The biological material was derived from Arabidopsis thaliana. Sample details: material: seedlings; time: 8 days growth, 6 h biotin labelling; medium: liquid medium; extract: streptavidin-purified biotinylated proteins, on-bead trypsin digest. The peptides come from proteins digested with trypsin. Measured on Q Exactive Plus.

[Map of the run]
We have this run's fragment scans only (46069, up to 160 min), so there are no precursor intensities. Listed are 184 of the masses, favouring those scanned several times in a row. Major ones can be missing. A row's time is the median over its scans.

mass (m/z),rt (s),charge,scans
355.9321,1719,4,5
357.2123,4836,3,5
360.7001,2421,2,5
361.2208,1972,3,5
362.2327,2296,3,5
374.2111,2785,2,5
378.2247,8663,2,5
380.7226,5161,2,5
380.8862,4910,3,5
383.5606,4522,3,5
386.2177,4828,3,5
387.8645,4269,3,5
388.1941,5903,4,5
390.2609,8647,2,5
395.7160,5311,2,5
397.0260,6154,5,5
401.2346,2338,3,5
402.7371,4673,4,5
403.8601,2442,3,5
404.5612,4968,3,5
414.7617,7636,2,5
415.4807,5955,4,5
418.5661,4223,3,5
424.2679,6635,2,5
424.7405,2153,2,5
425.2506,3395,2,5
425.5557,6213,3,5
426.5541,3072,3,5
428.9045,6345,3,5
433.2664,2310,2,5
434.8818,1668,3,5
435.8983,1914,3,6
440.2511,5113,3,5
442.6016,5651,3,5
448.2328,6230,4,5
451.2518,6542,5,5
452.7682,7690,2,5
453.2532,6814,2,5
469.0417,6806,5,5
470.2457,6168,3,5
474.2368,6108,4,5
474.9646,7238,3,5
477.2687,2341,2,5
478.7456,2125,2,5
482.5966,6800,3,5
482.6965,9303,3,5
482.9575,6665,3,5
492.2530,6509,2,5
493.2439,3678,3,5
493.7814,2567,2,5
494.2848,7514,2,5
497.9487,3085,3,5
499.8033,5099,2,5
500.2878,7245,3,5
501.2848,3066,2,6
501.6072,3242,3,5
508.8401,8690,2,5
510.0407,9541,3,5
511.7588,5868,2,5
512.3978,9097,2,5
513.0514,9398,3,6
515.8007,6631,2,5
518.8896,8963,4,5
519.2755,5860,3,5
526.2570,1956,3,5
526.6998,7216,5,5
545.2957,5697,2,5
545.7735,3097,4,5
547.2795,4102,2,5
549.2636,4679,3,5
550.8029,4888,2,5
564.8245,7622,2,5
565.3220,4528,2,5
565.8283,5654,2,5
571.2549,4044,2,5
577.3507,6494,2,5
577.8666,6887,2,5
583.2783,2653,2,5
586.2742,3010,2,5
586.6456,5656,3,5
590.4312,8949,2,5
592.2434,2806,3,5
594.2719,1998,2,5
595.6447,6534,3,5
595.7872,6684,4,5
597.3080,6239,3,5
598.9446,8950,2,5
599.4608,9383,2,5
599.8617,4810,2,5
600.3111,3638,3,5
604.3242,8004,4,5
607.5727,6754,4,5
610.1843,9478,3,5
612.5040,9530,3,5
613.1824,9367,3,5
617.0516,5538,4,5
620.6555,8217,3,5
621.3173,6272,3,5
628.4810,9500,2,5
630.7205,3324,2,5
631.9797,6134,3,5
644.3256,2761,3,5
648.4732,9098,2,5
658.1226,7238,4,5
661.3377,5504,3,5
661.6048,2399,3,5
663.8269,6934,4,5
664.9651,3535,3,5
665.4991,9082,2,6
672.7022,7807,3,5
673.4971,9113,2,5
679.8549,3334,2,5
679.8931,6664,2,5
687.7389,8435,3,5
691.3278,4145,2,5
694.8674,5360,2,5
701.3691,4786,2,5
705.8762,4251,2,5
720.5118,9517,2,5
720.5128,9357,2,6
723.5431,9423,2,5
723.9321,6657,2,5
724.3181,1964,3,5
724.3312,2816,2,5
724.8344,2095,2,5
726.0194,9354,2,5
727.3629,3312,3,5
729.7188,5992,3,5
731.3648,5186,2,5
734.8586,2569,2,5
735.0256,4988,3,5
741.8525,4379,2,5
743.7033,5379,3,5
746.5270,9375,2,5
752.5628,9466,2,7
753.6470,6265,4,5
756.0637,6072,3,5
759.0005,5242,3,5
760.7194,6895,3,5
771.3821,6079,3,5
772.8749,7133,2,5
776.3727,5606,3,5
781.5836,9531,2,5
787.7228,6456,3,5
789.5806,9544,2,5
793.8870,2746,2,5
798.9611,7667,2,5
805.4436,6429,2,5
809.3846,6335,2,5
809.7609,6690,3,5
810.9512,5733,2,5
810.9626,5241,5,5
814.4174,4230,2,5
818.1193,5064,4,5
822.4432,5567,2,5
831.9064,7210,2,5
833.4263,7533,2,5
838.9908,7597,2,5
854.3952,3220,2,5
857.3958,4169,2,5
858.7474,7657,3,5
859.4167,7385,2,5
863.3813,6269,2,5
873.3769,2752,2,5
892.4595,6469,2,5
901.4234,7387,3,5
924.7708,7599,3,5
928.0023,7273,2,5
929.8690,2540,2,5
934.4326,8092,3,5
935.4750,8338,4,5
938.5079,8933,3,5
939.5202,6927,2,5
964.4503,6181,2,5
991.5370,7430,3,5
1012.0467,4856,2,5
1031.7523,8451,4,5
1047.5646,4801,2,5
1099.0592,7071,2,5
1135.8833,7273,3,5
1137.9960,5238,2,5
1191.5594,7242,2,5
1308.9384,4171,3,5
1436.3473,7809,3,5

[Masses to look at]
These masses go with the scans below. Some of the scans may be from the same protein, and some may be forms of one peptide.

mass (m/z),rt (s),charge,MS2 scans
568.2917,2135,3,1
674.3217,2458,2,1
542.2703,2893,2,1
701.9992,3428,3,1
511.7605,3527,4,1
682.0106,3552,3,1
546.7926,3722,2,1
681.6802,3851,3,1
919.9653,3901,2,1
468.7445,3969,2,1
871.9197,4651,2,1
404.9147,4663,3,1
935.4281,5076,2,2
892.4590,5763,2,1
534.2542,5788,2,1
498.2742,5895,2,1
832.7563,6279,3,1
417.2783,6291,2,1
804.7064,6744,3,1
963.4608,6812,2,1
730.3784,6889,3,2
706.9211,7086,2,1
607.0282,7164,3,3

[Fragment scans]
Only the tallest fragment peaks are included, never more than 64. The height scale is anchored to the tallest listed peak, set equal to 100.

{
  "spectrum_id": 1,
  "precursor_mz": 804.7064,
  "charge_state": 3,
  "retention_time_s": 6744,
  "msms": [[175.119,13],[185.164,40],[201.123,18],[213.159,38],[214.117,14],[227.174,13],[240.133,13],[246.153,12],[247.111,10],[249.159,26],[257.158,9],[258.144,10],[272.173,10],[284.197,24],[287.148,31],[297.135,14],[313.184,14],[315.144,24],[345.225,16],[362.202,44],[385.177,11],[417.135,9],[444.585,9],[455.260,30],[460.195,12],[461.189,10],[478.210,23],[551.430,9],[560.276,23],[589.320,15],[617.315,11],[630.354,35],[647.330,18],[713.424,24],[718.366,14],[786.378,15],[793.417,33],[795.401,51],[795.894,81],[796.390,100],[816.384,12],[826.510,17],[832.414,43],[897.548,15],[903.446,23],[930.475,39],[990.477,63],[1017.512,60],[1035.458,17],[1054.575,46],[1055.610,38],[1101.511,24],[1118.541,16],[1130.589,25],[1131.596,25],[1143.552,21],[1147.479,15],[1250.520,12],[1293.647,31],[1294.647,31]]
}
Top candidate: IVAASSDWDSDFQSADQNLSQK (confidence 0.90)
Protein: Uncharacterized protein AT4g20720 (F21C20.70, Q9SVH5)
What each peak is: 362.202: y3, 589.320: y5, 832.414: y7, 903.446: y8, 990.477: y9, 1118.541: y10, 213.159: b2, 284.197: b3, 1147.479: b11, 257.158: y2-18, 258.144: y2-17, 1101.511: y10-17, 185.164: a2
Likely interfering peptide: QWYLSHYGVELGR, 2+, precursor 804.40. Ions: 175.119: y1, 315.144: b2, 345.225: y3, 478.210: b3, 630.354: y6, 793.417: y7, 930.475: y8, 1017.512: y9, 1035.458: b8, 1130.589: y10, 1293.647: y11

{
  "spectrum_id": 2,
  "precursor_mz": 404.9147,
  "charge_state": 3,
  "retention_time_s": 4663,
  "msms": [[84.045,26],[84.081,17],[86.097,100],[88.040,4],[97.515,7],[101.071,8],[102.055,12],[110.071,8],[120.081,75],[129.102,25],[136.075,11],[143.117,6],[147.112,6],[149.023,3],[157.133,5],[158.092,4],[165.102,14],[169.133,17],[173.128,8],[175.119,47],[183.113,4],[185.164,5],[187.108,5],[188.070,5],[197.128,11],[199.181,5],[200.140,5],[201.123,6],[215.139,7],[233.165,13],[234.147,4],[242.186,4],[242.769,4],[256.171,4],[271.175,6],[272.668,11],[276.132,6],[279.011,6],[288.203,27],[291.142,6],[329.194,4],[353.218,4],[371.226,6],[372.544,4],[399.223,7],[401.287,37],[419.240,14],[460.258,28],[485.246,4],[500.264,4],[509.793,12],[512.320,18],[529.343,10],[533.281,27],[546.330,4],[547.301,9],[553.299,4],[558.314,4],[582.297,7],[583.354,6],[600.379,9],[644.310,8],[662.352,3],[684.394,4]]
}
Top candidate: LKEIEAQILR (confidence 0.98)
Protein: Chaperone protein dnaJ 15 (ATJ15, Q9ZSY2)
What each peak is: 175.119: y1, 288.203: y2, 401.287: y3, 529.343: y4, 600.379: y5, 242.186: b2, 371.226: b3, 684.394: b6, 158.092: y1-17, 271.175: y2-17, 512.320: y4-17, 583.354: y5-17, 353.218: b3-18, 234.147: b4-17^2+, 84.045: immonium E-18, 84.081: immonium K-17, 86.097: immonium L/I, 101.071: immonium Q, 102.055: immonium E

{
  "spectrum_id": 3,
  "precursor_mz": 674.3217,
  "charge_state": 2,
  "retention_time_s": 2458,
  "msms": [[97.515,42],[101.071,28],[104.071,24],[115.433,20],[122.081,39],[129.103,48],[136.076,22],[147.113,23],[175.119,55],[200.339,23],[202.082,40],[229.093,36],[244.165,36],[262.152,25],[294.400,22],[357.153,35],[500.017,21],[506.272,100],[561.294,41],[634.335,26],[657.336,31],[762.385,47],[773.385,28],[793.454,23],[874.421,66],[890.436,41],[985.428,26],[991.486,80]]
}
Top candidate: NNQTQQQPFSR (confidence 0.99)
Protein: T23J18.15 (Q9LPY6)
What each peak is: 175.119: y1, 262.152: y2, 506.272: y4, 634.335: y5, 762.385: y6, 890.436: y7, 991.486: y8, 229.093: b2, 357.153: b3, 101.071: immonium Q

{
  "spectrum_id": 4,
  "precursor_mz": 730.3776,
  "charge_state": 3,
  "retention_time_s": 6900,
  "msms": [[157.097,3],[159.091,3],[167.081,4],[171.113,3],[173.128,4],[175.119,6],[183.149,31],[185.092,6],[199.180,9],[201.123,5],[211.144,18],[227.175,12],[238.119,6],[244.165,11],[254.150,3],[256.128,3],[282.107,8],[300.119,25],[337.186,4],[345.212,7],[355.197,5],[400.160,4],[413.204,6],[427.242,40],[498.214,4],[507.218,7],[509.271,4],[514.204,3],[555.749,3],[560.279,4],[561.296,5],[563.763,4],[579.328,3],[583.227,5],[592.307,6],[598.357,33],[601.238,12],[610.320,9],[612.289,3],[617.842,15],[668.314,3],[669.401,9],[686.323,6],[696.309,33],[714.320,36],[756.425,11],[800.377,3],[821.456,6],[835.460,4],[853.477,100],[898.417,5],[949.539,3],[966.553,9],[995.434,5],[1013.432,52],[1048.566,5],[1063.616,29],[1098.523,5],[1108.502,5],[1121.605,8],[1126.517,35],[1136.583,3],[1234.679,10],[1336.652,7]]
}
Top candidate: DFHGGSIPSDLPLPSAPGVTPK (confidence 0.99)
Protein: T23J18.15 (Q9LPY6)
What each peak is: 244.165: y2, 345.212: y3, 598.357: y6, 669.401: y7, 756.425: y8, 853.477: y9, 427.242: y9^2+, 966.553: y10, 1063.616: y11, 400.160: b3, 514.204: b5, 601.238: b6, 714.320: b7, 898.417: b9, 1013.432: b10, 507.218: b10^2+, 1126.517: b11, 563.763: b11^2+, 612.289: b12^2+, 1336.652: b13, 835.460: y9-18, 949.539: y10-17, 583.227: b6-18, 696.309: b7-18, 995.434: b10-18, 498.214: b10-18^2+, 1108.502: b11-18, 686.323: a7, 1098.523: a11, 157.097: internal-GV, 167.081: internal-PS-18, 173.128: internal-SI-28, 183.149: internal-IP-28, 185.092: internal-PS, 201.123: internal-SI, 211.144: internal-IP, 238.119: internal-PSA-18, 254.150: internal-PGV, 256.128: internal-PSA, 282.107: internal-PSD-18, 300.119: internal-PSD, 355.197: internal-GSIP, 413.204: internal-IPSD, 509.271: internal-PSAPGV

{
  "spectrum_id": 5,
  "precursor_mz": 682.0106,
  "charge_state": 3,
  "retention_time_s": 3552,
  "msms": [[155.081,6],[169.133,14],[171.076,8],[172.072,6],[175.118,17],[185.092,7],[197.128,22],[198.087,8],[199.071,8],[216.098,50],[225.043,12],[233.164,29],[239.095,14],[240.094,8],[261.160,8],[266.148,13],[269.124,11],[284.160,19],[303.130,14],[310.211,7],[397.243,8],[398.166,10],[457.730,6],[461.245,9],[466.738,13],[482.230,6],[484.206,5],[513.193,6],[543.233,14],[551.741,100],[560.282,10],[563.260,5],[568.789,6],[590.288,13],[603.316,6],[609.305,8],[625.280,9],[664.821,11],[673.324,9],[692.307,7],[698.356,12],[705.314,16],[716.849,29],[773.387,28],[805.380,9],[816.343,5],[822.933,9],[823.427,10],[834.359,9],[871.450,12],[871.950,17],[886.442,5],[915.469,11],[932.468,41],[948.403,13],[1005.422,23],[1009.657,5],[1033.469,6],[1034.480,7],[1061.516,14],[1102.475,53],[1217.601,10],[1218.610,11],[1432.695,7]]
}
Top candidate: TNSPVISQGVEPHGTHVER (confidence 0.99)
Protein: T23J18.15 (Q9LPY6)
What each peak is: 175.118: y1, 698.356: y6, 932.468: y8, 466.738: y8^2+, 1061.516: y9, 1217.601: y11, 609.305: y11^2+, 1432.695: y13, 716.849: y13^2+, 773.387: y14^2+, 822.933: y15^2+, 871.450: y16^2+, 216.098: b2, 303.130: b3, 457.730: y8-18^2+, 198.087: b2-18, 199.071: b2-17, 482.230: b5-17, 266.148: internal-SPV-18, 284.160: internal-SPV, 310.211: internal-PVI, 397.243: internal-SPVI, 871.950: y16^2+ isotope, 1218.610: y11 isotope
Likely interfering peptide: IFPGNEDEANTR, 2+, precursor 681.82. Ions: 261.160: b2, 461.245: y4, 590.288: y5, 705.314: y6, 834.359: y7, 948.403: y8, 1005.422: y9, 1102.475: y10

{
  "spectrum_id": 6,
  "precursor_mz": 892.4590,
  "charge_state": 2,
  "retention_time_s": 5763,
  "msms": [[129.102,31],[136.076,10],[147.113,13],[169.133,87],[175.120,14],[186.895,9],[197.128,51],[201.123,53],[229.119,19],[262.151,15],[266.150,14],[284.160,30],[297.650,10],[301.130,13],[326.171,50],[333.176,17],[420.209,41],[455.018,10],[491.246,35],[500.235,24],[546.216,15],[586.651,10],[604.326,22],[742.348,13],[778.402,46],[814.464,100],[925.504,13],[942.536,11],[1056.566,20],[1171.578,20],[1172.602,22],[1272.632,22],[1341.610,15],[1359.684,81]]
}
Top candidate: DLPVSTDNQPLLASGEK (confidence 0.99)
Protein: Expressed protein (At2g30930, O80858)
What each peak is: 147.113: y1, 333.176: y3, 420.209: y4, 491.246: y5, 604.326: y6, 814.464: y8, 942.536: y9, 1056.566: y10, 1171.578: y11, 1272.632: y12, 1359.684: y13, 778.402: y15^2+, 229.119: b2, 326.171: b3, 129.102: y1-18, 925.504: y9-17, 201.123: a2, 169.133: internal-PV-28, 197.128: internal-PV, 266.150: internal-PVS-18, 284.160: internal-PVS, 500.235: internal-PVSTD

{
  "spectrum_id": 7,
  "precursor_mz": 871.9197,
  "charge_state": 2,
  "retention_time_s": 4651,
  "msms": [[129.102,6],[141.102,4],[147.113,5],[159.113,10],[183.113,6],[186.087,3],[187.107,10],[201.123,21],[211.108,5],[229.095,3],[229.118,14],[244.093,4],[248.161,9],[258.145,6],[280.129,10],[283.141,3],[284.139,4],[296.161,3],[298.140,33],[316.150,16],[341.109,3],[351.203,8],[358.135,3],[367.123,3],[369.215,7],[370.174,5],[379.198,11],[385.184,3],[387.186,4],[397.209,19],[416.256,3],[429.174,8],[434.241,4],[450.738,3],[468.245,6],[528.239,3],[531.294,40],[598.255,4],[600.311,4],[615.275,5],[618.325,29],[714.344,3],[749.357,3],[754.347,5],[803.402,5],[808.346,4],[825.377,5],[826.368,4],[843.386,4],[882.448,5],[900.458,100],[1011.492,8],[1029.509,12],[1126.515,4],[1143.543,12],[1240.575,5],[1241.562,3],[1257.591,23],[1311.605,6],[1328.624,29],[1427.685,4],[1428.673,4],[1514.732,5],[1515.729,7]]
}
Top candidate: EVSVANNEPGQSPWTK (confidence 0.99)
Protein: T23J18.15 (Q9LPY6)
What each peak is: 147.113: y1, 248.161: y2, 434.241: y3, 531.294: y4, 618.325: y5, 803.402: y7, 900.458: y8, 450.738: y8^2+, 1029.509: y9, 1143.543: y10, 1257.591: y11, 1328.624: y12, 1427.685: y13, 1514.732: y14, 229.118: b2, 316.150: b3, 714.344: b7, 843.386: b8, 129.102: y1-18, 600.311: y5-18, 882.448: y8-18, 1011.492: y9-18, 1126.515: y10-17, 1311.605: y12-17, 749.357: y14-17^2+, 211.108: b2-18, 298.140: b3-18, 397.209: b4-18, 468.245: b5-18, 825.377: b8-18, 826.368: b8-17, 201.123: a2, 159.113: internal-VS-28, 186.087: internal-AN, 187.107: internal-VS, 229.095: internal-NN, 244.093: internal-NE, 258.145: internal-SVA, 283.141: internal-PGQ, 284.139: internal-PW, 358.135: internal-NNE, 370.174: internal-PGQS, 429.174: internal-ANNE, 1515.729: y14 isotope

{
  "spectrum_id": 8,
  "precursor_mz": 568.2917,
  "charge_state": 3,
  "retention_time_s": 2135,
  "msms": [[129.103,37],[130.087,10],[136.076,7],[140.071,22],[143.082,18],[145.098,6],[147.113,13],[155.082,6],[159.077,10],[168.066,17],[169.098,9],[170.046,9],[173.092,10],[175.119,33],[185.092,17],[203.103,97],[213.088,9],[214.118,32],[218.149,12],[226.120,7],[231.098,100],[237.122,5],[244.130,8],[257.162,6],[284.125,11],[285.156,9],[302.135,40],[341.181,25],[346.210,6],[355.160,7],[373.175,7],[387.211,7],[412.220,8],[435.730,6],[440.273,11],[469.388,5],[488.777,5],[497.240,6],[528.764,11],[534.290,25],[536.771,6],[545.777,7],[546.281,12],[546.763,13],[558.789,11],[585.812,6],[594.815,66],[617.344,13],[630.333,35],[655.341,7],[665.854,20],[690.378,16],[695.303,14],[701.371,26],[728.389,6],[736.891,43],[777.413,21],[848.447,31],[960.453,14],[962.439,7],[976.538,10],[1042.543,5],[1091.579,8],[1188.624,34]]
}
Top candidate: TEAAAAPDKASGVSTQAK (confidence 0.99)
Protein: Expressed protein (At2g30930, O80858)
What each peak is: 147.113: y1, 218.149: y2, 346.210: y3, 534.290: y5, 690.378: y7, 777.413: y8, 848.447: y9, 976.538: y10, 488.777: y10^2+, 1091.579: y11, 1188.624: y12, 594.815: y12^2+, 630.333: y13^2+, 665.854: y14^2+, 701.371: y15^2+, 736.891: y16^2+, 231.098: b2, 302.135: b3, 373.175: b4, 129.103: y1-18, 130.087: y1-17, 585.812: y12-18^2+, 213.088: b2-18, 284.125: b3-18, 355.160: b4-18, 497.240: b6-18, 203.103: a2, 143.082: internal-AA, 159.077: internal-AS, 169.098: internal-AP, 214.118: internal-AAA, 244.130: internal-DK, 285.156: internal-AAAA, 341.181: internal-PDK, 412.220: internal-APDK

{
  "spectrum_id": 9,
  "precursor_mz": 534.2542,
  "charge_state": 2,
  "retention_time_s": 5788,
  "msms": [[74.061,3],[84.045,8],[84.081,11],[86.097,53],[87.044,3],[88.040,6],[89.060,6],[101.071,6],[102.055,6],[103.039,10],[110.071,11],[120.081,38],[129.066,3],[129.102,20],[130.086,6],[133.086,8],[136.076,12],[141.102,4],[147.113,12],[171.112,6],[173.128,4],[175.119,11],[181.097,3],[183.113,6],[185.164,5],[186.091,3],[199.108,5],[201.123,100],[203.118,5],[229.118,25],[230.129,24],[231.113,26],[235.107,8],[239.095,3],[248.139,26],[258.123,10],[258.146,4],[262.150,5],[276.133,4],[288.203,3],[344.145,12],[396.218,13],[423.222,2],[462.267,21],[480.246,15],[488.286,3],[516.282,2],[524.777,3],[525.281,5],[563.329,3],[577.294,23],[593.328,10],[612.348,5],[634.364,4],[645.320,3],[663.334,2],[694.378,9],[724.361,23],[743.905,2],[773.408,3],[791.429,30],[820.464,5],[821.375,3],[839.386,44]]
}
Top candidate: DLDFDSISR (confidence 0.99)
Protein: Uncharacterized protein AT4g20720 (F21C20.70, Q9SVH5)
What each peak is: 175.119: y1, 262.150: y2, 462.267: y4, 577.294: y5, 724.361: y6, 839.386: y7, 229.118: b2, 344.145: b3, 821.375: y7-18, 88.040: a1, 201.123: a2, 86.097: immonium L/I, 120.081: immonium F
Likely interfering peptide: QFPTIGFEK, 2+, precursor 533.78. Ions: 147.113: y1, 276.133: b2, 423.222: y3, 480.246: y4, 593.328: y5, 694.378: y6, 791.429: y7

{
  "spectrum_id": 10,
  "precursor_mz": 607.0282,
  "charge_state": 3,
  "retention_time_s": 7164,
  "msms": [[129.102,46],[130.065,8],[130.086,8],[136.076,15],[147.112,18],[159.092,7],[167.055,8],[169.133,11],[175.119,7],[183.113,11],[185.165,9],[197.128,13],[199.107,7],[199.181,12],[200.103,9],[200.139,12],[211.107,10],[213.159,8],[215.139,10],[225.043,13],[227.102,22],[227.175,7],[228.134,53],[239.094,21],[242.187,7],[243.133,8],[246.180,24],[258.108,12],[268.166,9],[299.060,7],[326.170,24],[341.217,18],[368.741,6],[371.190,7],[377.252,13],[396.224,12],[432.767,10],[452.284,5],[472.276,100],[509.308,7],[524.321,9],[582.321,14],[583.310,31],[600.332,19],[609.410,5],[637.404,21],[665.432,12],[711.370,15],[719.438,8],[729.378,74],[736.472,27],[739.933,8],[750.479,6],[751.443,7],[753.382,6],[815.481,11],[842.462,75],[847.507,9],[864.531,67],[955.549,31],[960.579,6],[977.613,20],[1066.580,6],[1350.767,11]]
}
Top candidate: LNLKPVAQLLEQPEVK (confidence 0.99)
Protein: T23J18.15 (Q9LPY6)
What each peak is: 147.112: y1, 246.180: y2, 472.276: y4, 600.332: y5, 729.378: y6, 842.462: y7, 955.549: y8, 1350.767: y12, 739.933: y13^2+, 228.134: b2, 341.217: b3, 665.432: b6, 736.472: b7, 368.741: b7^2+, 864.531: b8, 432.767: b8^2+, 977.613: b9, 129.102: y1-18, 130.086: y1-17, 582.321: y5-18, 583.310: y5-17, 711.370: y6-18, 1066.580: y9-17, 211.107: b2-17, 452.284: b4-17, 719.438: b7-17, 847.507: b8-17, 960.579: b9-17, 200.139: a2, 169.133: internal-PV-28, 197.128: internal-PV, 199.107: internal-PE-28, 199.181: internal-LL-28, 200.103: internal-AQ, 215.139: internal-LE-28, 227.102: internal-PE, 227.175: internal-LL, 242.187: internal-LK, 243.133: internal-LE, 258.108: internal-EQ, 268.166: internal-PVA, 326.170: internal-PEV, 371.190: internal-LEQ, 396.224: internal-PVAQ, 509.308: internal-PVAQL

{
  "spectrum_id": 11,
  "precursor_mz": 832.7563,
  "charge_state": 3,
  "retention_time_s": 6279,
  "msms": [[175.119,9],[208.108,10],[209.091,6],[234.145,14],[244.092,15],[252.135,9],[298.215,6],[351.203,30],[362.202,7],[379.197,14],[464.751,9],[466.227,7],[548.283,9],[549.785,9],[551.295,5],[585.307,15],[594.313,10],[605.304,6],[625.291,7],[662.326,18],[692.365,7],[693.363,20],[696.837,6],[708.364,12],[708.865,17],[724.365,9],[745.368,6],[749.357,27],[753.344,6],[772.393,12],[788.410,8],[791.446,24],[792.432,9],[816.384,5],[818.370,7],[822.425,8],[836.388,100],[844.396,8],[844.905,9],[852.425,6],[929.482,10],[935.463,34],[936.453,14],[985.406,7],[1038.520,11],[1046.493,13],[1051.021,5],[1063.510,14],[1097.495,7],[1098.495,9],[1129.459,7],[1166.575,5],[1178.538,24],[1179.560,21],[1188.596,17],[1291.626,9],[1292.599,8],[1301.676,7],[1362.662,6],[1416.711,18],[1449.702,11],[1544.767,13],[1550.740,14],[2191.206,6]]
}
Top candidate: QPAVSNLVHTSALDQVSSGGWQSK (confidence 0.99)
Protein: T23J18.15 (Q9LPY6)
What each peak is: 234.145: y2, 362.202: y3, 548.283: y4, 605.304: y5, 662.326: y6, 749.357: y7, 836.388: y8, 935.463: y9, 1063.510: y10, 1178.538: y11, 1291.626: y12, 1362.662: y13, 1449.702: y14, 1550.740: y15, 844.396: y16^2+, 1051.021: y20^2+, 818.370: y8-18, 1046.493: y10-17, 208.108: b2-18, 209.091: b2-17, 379.197: b4-17, 466.227: b5-17, 692.365: b7-18, 693.363: b7-17, 791.446: b8-18, 792.432: b8-17, 929.482: b9-17, 464.751: b9-18^2+, 1188.596: b12-17, 594.313: b12-18^2+, 1301.676: b13-17, 1416.711: b14-17, 708.364: b14-18^2+, 708.865: b14-17^2+, 1544.767: b15-17, 772.393: b15-18^2+, 822.425: b16-17^2+, 1166.575: b23-18^2+, 244.092: internal-DQ, 844.905: y16^2+ isotope

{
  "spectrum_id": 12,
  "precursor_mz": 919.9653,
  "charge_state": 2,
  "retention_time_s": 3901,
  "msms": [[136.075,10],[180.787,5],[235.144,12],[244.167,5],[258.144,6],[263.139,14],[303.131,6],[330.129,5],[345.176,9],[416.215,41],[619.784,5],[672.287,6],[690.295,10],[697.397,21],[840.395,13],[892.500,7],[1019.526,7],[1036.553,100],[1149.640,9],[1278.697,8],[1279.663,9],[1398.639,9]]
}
Top candidate: SGLSTDEIPNQPAERPK (confidence 0.90)
Protein: T23J18.15 (Q9LPY6)
What each peak is: 244.167: y2, 697.397: y6, 1036.553: y9, 1149.640: y10, 1278.697: y11, 258.144: b3, 345.176: b4, 690.295: b7, 1019.526: y9-17, 672.287: b7-18

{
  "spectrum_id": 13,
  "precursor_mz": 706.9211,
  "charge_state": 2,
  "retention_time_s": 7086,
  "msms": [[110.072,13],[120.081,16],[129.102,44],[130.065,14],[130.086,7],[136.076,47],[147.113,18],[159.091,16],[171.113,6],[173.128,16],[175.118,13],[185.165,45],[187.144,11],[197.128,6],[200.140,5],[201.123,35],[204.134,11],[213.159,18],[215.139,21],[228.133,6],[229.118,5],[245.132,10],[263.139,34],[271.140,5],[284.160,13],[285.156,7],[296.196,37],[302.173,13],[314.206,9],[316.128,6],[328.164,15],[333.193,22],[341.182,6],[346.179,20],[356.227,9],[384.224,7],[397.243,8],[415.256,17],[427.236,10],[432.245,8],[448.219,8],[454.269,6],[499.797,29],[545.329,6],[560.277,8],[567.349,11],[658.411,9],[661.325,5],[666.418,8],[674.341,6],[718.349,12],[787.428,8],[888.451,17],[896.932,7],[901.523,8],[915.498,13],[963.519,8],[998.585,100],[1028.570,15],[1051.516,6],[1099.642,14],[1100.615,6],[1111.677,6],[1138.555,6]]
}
Top candidate: LSLTPGSVLLVEGK (confidence 0.99)
Protein: F10B6.11 (Q9LQV9)
What each peak is: 147.113: y1, 204.134: y2, 432.245: y4, 545.329: y5, 658.411: y6, 998.585: y10, 499.797: y10^2+, 1099.642: y11, 201.123: b2, 314.206: b3, 415.256: b4, 129.102: y1-18, 130.086: y1-17, 296.196: b3-18, 397.243: b4-18, 173.128: a2, 284.160: internal-SLT-18, 302.173: internal-SLT, 341.182: internal-PGSV, 567.349: internal-PGSVLL

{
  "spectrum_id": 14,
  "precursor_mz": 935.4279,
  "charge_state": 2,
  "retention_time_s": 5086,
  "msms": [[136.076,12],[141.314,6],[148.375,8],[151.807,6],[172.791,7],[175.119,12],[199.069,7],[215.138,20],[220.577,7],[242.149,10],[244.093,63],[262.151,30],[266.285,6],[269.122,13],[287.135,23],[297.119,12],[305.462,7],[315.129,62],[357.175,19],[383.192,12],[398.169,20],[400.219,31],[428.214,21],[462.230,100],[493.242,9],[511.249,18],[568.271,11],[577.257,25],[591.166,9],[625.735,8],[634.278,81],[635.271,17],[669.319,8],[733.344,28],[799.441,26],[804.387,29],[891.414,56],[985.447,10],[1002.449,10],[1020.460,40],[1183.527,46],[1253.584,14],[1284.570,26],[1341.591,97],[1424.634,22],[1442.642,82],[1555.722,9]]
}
Top candidate: EALSQGFEM(+15.99)KDMGPASR (confidence 0.60); else EALSQGFEMKDM(+15.99)GPASR (confidence 0.25)
Too few site-determining ions to place the modification firmly.
Protein: Putative transposon protein (T26N6.5, Q9XEC2)
What each peak is (best match): 175.119: y1, 262.151: y2, 1284.570: y11, 1341.591: y12, 733.344: b7, 634.278: y11-17^2+, 383.192: b4-18, 511.249: b5-18, 568.271: b6-18, 400.219: internal-ALSQ

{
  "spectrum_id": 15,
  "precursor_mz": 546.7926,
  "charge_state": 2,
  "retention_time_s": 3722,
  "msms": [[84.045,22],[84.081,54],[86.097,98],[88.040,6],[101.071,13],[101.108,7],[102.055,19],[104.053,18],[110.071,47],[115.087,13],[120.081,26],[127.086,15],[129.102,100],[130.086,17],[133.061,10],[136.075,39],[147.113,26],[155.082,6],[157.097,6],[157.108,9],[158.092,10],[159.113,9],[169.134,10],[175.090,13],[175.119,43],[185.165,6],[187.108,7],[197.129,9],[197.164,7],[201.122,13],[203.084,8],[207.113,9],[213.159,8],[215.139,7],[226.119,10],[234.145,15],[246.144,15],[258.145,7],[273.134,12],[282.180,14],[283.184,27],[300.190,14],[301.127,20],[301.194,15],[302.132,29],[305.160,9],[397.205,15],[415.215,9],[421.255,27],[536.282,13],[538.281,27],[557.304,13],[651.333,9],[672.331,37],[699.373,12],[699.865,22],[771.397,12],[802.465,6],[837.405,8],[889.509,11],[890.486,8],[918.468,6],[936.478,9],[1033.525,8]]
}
Top candidate: RVVSDDVFR (confidence 0.99)
Protein: T23J18.15 (Q9LPY6)
What each peak is: 175.119: y1, 421.255: y3, 536.282: y4, 837.405: y7, 936.478: y8, 557.304: b5, 672.331: b6, 771.397: b7, 918.468: b8, 157.108: y1-18, 158.092: y1-17, 305.160: y2-17, 538.281: parent-17^2+, 302.132: internal-VSD, 88.040: immonium D, 120.081: immonium F

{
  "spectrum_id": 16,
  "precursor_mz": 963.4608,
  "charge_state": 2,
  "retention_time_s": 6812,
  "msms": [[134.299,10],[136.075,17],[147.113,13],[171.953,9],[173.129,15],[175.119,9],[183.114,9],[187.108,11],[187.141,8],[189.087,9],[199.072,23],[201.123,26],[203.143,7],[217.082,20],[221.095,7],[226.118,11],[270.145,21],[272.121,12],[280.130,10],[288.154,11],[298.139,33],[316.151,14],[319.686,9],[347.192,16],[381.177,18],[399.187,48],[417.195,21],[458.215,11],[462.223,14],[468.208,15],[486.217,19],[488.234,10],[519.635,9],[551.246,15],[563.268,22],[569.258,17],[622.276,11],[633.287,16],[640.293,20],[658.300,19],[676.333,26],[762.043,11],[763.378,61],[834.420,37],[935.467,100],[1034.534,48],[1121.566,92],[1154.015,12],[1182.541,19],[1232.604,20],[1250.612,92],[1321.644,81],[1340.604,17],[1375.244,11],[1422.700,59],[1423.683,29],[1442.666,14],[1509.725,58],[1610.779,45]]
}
Top candidate: ESVTSTAESVTASLTDAEK (confidence 0.99)
Protein: Expressed protein (At2g30930, O80858)
What each peak is: 147.113: y1, 347.192: y3, 462.223: y4, 563.268: y5, 763.378: y7, 834.420: y8, 935.467: y9, 1034.534: y10, 1121.566: y11, 1250.612: y12, 1321.644: y13, 1422.700: y14, 1509.725: y15, 1610.779: y16, 217.082: b2, 316.151: b3, 417.195: b4, 1232.604: y12-18, 199.072: b2-18, 298.139: b3-18, 399.187: b4-18, 486.217: b5-18, 658.300: b7-18, 189.087: a2, 288.154: a3, 173.129: internal-VT-28, 183.114: internal-VT-18, 187.108: internal-SV, 201.123: internal-VT

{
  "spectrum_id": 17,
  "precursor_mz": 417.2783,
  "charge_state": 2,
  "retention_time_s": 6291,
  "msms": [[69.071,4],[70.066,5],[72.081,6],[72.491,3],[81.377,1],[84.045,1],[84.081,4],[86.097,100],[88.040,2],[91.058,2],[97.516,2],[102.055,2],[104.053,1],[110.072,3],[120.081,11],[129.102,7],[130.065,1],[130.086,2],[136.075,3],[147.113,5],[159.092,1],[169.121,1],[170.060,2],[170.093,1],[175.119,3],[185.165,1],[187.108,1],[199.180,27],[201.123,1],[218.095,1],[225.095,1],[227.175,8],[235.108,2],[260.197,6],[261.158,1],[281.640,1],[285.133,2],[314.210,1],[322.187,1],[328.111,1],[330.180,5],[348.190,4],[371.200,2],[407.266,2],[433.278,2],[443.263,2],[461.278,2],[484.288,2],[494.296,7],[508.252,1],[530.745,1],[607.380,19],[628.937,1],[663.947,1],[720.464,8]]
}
Top candidate: ILISFIK (confidence 0.95)
Protein: F10B6.11 (Q9LQV9) (or a close relative)
What each peak is: 147.113: y1, 260.197: y2, 407.266: y3, 494.296: y4, 607.380: y5, 720.464: y6, 227.175: b2, 129.102: y1-18, 130.086: y1-17, 199.180: a2, 201.123: internal-IS, 235.108: internal-SF, 261.158: internal-FI, 314.210: internal-LIS, 330.180: internal-ISF-18, 348.190: internal-ISF, 461.278: internal-LISF, 84.081: immonium K-17, 86.097: immonium L/I, 120.081: immonium F

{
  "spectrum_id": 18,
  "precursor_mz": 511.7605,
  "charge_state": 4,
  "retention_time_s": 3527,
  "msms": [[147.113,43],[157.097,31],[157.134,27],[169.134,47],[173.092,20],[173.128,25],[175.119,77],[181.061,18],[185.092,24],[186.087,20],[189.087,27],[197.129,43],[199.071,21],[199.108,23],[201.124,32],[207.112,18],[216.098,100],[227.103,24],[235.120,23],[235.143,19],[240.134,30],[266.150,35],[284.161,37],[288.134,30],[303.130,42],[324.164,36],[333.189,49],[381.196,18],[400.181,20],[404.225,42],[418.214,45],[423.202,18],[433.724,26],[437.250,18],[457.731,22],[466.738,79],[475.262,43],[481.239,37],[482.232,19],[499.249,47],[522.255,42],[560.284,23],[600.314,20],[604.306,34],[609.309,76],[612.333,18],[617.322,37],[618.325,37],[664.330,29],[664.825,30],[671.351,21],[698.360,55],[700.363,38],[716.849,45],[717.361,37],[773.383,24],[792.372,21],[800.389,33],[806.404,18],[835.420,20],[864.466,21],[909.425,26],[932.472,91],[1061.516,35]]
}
Same neutral mass as scan 5, at another charge and at about the same time. Recurring here: that scan's y1, y6, y8, y8^2+, y9, y11^2+, y13^2+ and y14^2+.
Top candidate: TNSPVISQGVEPHGTHVER (confidence 0.99)
Protein: T23J18.15 (Q9LPY6)
What each peak is: 175.119: y1, 698.360: y6, 835.420: y7, 418.214: y7^2+, 932.472: y8, 466.738: y8^2+, 1061.516: y9, 609.309: y11^2+, 716.849: y13^2+, 773.383: y14^2+, 216.098: b2, 303.130: b3, 400.181: b4, 499.249: b5, 612.333: b6, 457.731: y8-18^2+, 522.255: y9-18^2+, 664.330: y12-18^2+, 199.071: b2-17, 481.239: b5-18, 482.232: b5-17, 664.825: b13-18^2+, 157.097: internal-GV, 169.134: internal-PV-28, 173.128: internal-IS-28, 185.092: internal-SP, 186.087: internal-QG, 197.129: internal-PV, 199.108: internal-EP-28, 201.124: internal-IS, 227.103: internal-EP, 235.120: internal-PH, 266.150: internal-SPV-18, 284.161: internal-SPV
Likely interfering peptide: SHVIYAEEEAAGTR, 3+, precursor 511.58. Ions: 324.164: b3, 333.189: y3, 404.225: y4, 437.250: b4, 475.262: y5, 600.314: b5, 604.306: y6, 671.351: b6, 800.389: b7

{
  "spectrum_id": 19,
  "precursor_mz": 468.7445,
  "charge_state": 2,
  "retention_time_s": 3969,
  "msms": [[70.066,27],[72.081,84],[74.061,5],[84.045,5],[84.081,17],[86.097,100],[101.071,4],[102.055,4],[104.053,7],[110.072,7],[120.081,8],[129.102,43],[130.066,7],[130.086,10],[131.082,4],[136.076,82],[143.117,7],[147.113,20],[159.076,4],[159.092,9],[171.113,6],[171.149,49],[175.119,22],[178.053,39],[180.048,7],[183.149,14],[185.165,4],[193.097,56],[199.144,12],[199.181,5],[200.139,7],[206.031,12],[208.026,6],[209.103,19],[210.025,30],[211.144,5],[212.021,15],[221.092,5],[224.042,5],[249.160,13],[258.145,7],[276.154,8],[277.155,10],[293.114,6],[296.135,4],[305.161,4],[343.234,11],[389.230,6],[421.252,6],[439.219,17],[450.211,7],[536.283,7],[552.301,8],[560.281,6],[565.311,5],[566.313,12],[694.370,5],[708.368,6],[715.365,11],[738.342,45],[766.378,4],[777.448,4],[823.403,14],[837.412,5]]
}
Relative to scan 15, this peptide measures about 156.10 Da lighter. Shared peaks include scan 15's y1, y3, y4 and y7.
Top candidate: VVSDDVFR (confidence 0.99)
Protein: T23J18.15 (Q9LPY6)
What each peak is: 175.119: y1, 421.252: y3, 536.283: y4, 738.342: y6, 837.412: y7, 199.144: b2, 305.161: y2-17, 171.149: a2, 72.081: immonium V, 120.081: immonium F

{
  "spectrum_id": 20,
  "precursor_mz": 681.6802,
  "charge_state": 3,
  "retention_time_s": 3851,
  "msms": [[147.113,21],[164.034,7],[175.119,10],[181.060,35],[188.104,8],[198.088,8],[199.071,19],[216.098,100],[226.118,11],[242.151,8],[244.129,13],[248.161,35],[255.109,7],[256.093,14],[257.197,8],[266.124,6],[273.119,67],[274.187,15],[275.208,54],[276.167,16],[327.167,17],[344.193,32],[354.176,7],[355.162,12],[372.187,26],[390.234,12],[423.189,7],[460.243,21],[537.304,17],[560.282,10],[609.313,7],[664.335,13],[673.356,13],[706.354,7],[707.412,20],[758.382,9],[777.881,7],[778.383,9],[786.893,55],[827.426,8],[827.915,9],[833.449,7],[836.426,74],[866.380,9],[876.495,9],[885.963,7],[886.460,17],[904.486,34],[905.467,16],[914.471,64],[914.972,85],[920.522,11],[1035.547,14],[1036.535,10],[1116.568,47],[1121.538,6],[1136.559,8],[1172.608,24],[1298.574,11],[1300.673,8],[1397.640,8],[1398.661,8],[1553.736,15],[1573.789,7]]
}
Top candidate: SQGVVGSQQHDNVGLFDKK (confidence 0.99)
Protein: Uncharacterized protein AT4g20720 (F21C20.70, Q9SVH5)
What each peak is: 147.113: y1, 275.208: y2, 390.234: y3, 537.304: y4, 707.412: y6, 920.522: y8, 1035.547: y9, 1172.608: y10, 1300.673: y11, 758.382: y13^2+, 786.893: y14^2+, 836.426: y15^2+, 885.963: y16^2+, 914.471: y17^2+, 216.098: b2, 273.119: b3, 372.187: b4, 257.197: y2-18, 706.354: y12-17^2+, 777.881: y14-18^2+, 778.383: y14-17^2+, 827.426: y15-18^2+, 827.915: y15-17^2+, 905.467: y17-18^2+, 198.088: b2-18, 199.071: b2-17, 255.109: b3-18, 256.093: b3-17, 354.176: b4-18, 355.162: b4-17, 188.104: a2, 344.193: a4, 244.129: internal-DK, 266.124: internal-QH, 914.972: y17^2+ isotope

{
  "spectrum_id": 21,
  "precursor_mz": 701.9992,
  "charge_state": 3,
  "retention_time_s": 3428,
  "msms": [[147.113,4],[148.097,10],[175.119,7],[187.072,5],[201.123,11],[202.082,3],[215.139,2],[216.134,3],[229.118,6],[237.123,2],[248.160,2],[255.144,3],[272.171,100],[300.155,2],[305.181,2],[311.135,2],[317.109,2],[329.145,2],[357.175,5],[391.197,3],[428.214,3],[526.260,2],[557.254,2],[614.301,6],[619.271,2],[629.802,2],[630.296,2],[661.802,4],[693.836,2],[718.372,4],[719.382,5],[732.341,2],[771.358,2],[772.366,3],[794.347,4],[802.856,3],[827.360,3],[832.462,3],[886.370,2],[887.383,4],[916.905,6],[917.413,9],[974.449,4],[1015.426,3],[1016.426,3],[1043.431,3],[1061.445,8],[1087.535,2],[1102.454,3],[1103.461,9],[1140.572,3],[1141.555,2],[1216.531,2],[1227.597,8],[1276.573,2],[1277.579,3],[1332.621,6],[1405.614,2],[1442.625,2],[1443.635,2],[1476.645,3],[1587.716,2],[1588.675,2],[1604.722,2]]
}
Top candidate: VEQAESKPVEDDDFKDPR (confidence 0.90)
Protein: Uncharacterized protein AT4g20720 (F21C20.70, Q9SVH5)
What each peak is: 175.119: y1, 272.171: y2, 1332.621: y11, 229.118: b2, 357.175: b3, 428.214: b4, 557.254: b5, 1442.625: b13, 916.905: b16^2+, 255.144: y2-17, 201.123: a2, 216.134: internal-SK, 311.135: internal-EQA-18, 329.145: internal-EQA, 391.197: internal-DFK, 917.413: b16^2+ isotope, 1443.635: b13 isotope

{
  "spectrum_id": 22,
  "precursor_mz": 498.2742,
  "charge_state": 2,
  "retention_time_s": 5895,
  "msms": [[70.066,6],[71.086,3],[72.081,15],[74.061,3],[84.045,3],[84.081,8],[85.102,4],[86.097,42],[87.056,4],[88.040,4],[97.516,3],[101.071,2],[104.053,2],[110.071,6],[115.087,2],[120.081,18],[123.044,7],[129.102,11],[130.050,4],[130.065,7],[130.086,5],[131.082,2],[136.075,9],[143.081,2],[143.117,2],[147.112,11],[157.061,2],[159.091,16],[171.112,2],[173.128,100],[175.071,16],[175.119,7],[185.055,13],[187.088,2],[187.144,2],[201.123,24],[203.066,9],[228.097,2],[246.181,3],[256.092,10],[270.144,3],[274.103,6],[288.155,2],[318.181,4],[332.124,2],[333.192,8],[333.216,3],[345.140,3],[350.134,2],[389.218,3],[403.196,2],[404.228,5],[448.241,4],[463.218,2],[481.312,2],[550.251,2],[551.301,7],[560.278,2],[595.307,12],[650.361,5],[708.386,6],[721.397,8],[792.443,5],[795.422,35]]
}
Top candidate: SLSLFDSVK (confidence 0.99)
Protein: Uncharacterized protein AT4g20720 (F21C20.70, Q9SVH5)
What each peak is: 147.112: y1, 246.181: y2, 333.216: y3, 448.241: y4, 595.307: y5, 708.386: y6, 795.422: y7, 201.123: b2, 288.155: b3, 129.102: y1-18, 130.086: y1-17, 270.144: b3-18, 173.128: a2, 332.124: internal-FDS-18, 350.134: internal-FDS, 463.218: internal-SLFD, 72.081: immonium V, 84.081: immonium K-17, 86.097: immonium L/I, 88.040: immonium D, 120.081: immonium F
Likely interfering peptide: DSAAVFAWK, 2+, precursor 497.75. Ions: 203.066: b2, 274.103: b3, 333.192: y2, 345.140: b4, 404.228: y3, 551.301: y4, 650.361: y5, 721.397: y6, 792.443: y7

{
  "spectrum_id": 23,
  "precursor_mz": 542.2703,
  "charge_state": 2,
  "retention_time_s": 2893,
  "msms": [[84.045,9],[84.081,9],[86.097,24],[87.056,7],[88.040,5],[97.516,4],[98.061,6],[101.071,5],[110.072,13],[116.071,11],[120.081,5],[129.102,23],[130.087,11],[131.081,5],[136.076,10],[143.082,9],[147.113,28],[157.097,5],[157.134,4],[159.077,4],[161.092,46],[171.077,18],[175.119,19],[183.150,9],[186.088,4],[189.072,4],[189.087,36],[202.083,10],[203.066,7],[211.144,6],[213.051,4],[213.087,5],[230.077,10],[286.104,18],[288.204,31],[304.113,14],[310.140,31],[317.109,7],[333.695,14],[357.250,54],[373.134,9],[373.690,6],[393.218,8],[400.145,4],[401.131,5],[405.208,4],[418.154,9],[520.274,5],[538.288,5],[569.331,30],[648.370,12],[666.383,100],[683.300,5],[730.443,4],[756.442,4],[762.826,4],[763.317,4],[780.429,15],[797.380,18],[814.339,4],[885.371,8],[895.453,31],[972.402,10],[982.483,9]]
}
Top candidate: TSDNPPDPIK (confidence 0.99)
Protein: Uncharacterized protein AT4g20720 (F21C20.70, Q9SVH5)
What each peak is: 147.113: y1, 357.250: y3, 569.331: y5, 666.383: y6, 333.695: y6^2+, 780.429: y7, 895.453: y8, 982.483: y9, 189.087: b2, 304.113: b3, 418.154: b4, 129.102: y1-18, 130.087: y1-17, 648.370: y6-18, 171.077: b2-18, 286.104: b3-18, 400.145: b4-18, 401.131: b4-17, 161.092: a2, 183.150: internal-PI-28, 202.083: internal-DN-28, 203.066: internal-SD, 211.144: internal-PI, 213.087: internal-PD, 230.077: internal-DN, 310.140: internal-PPD, 317.109: internal-SDN, 520.274: internal-PPDPI, 84.081: immonium K-17, 86.097: immonium L/I, 87.056: immonium N, 88.040: immonium D

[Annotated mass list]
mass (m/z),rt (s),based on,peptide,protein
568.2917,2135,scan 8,TEAAAAPDKASGVSTQAK,Expressed protein (O80858)
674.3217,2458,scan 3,NNQTQQQPFSR,T23J18.15 (Q9LPY6)
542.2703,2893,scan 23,TSDNPPDPIK,F21C20.70
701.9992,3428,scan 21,VEQAESKPVEDDDFKDPR,F21C20.70
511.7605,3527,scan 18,TNSPVISQGVEPHGTHVER,T23J18.15 (Q9LPY6)
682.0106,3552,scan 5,TNSPVISQGVEPHGTHVER,T23J18.15 (Q9LPY6)
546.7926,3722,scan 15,RVVSDDVFR,T23J18.15 (Q9LPY6)
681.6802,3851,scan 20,SQGVVGSQQHDNVGLFDKK,F21C20.70
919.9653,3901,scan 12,SGLSTDEIPNQPAERPK,T23J18.15 (Q9LPY6)
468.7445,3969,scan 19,VVSDDVFR,T23J18.15 (Q9LPY6)
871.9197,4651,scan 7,EVSVANNEPGQSPWTK,T23J18.15 (Q9LPY6)
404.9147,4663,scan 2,LKEIEAQILR,ATJ15
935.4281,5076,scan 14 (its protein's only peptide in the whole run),EALSQGFEM(+15.99)KDMGPASR (site uncertain),T26N6.5 (rests on one peptide)
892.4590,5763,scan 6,DLPVSTDNQPLLASGEK,Expressed protein (O80858)
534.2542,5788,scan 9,DLDFDSISR,F21C20.70
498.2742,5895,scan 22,SLSLFDSVK,F21C20.70
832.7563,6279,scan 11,QPAVSNLVHTSALDQVSSGGWQSK,T23J18.15 (Q9LPY6)
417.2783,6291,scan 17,ILISFIK,F10B6.11 (Q9LQV9) (or a close relative)
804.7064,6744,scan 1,IVAASSDWDSDFQSADQNLSQK,F21C20.70
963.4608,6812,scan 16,ESVTSTAESVTASLTDAEK,Expressed protein (O80858)
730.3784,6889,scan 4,DFHGGSIPSDLPLPSAPGVTPK,T23J18.15 (Q9LPY6)
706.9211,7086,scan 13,LSLTPGSVLLVEGK,F10B6.11 (Q9LQV9)
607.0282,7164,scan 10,LNLKPVAQLLEQPEVK,T23J18.15 (Q9LPY6)

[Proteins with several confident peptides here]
- Scans 1, 9, 20, 21, 22 and 23: 6 peptides of Uncharacterized protein AT4g20720 (F21C20.70, Q9SVH5). These scans cover residues 110-119, 215-260, 416-437 and 664-672 of its 758 residues.
- Scans 3, 4, 5, 7, 10, 11, 12, 15, 18 and 19: 9 peptides of T23J18.15 (Q9LPY6). These scans cover residues 13-34, 102-110, 161-200, 224-242, 373-405 and 593-603 of its 617 residues.
- Scans 6, 8 and 16: 3 peptides of Expressed protein (At2g30930, O80858). These scans cover residues 17-35, 61-78 and 130-146 of its 164 residues.
- Scans 13 and 17: 2 peptides of F10B6.11 (Q9LQV9). These scans cover residues 438-451 and 468-474 of its 625 residues. 1 of the peptides could also come from a close relative.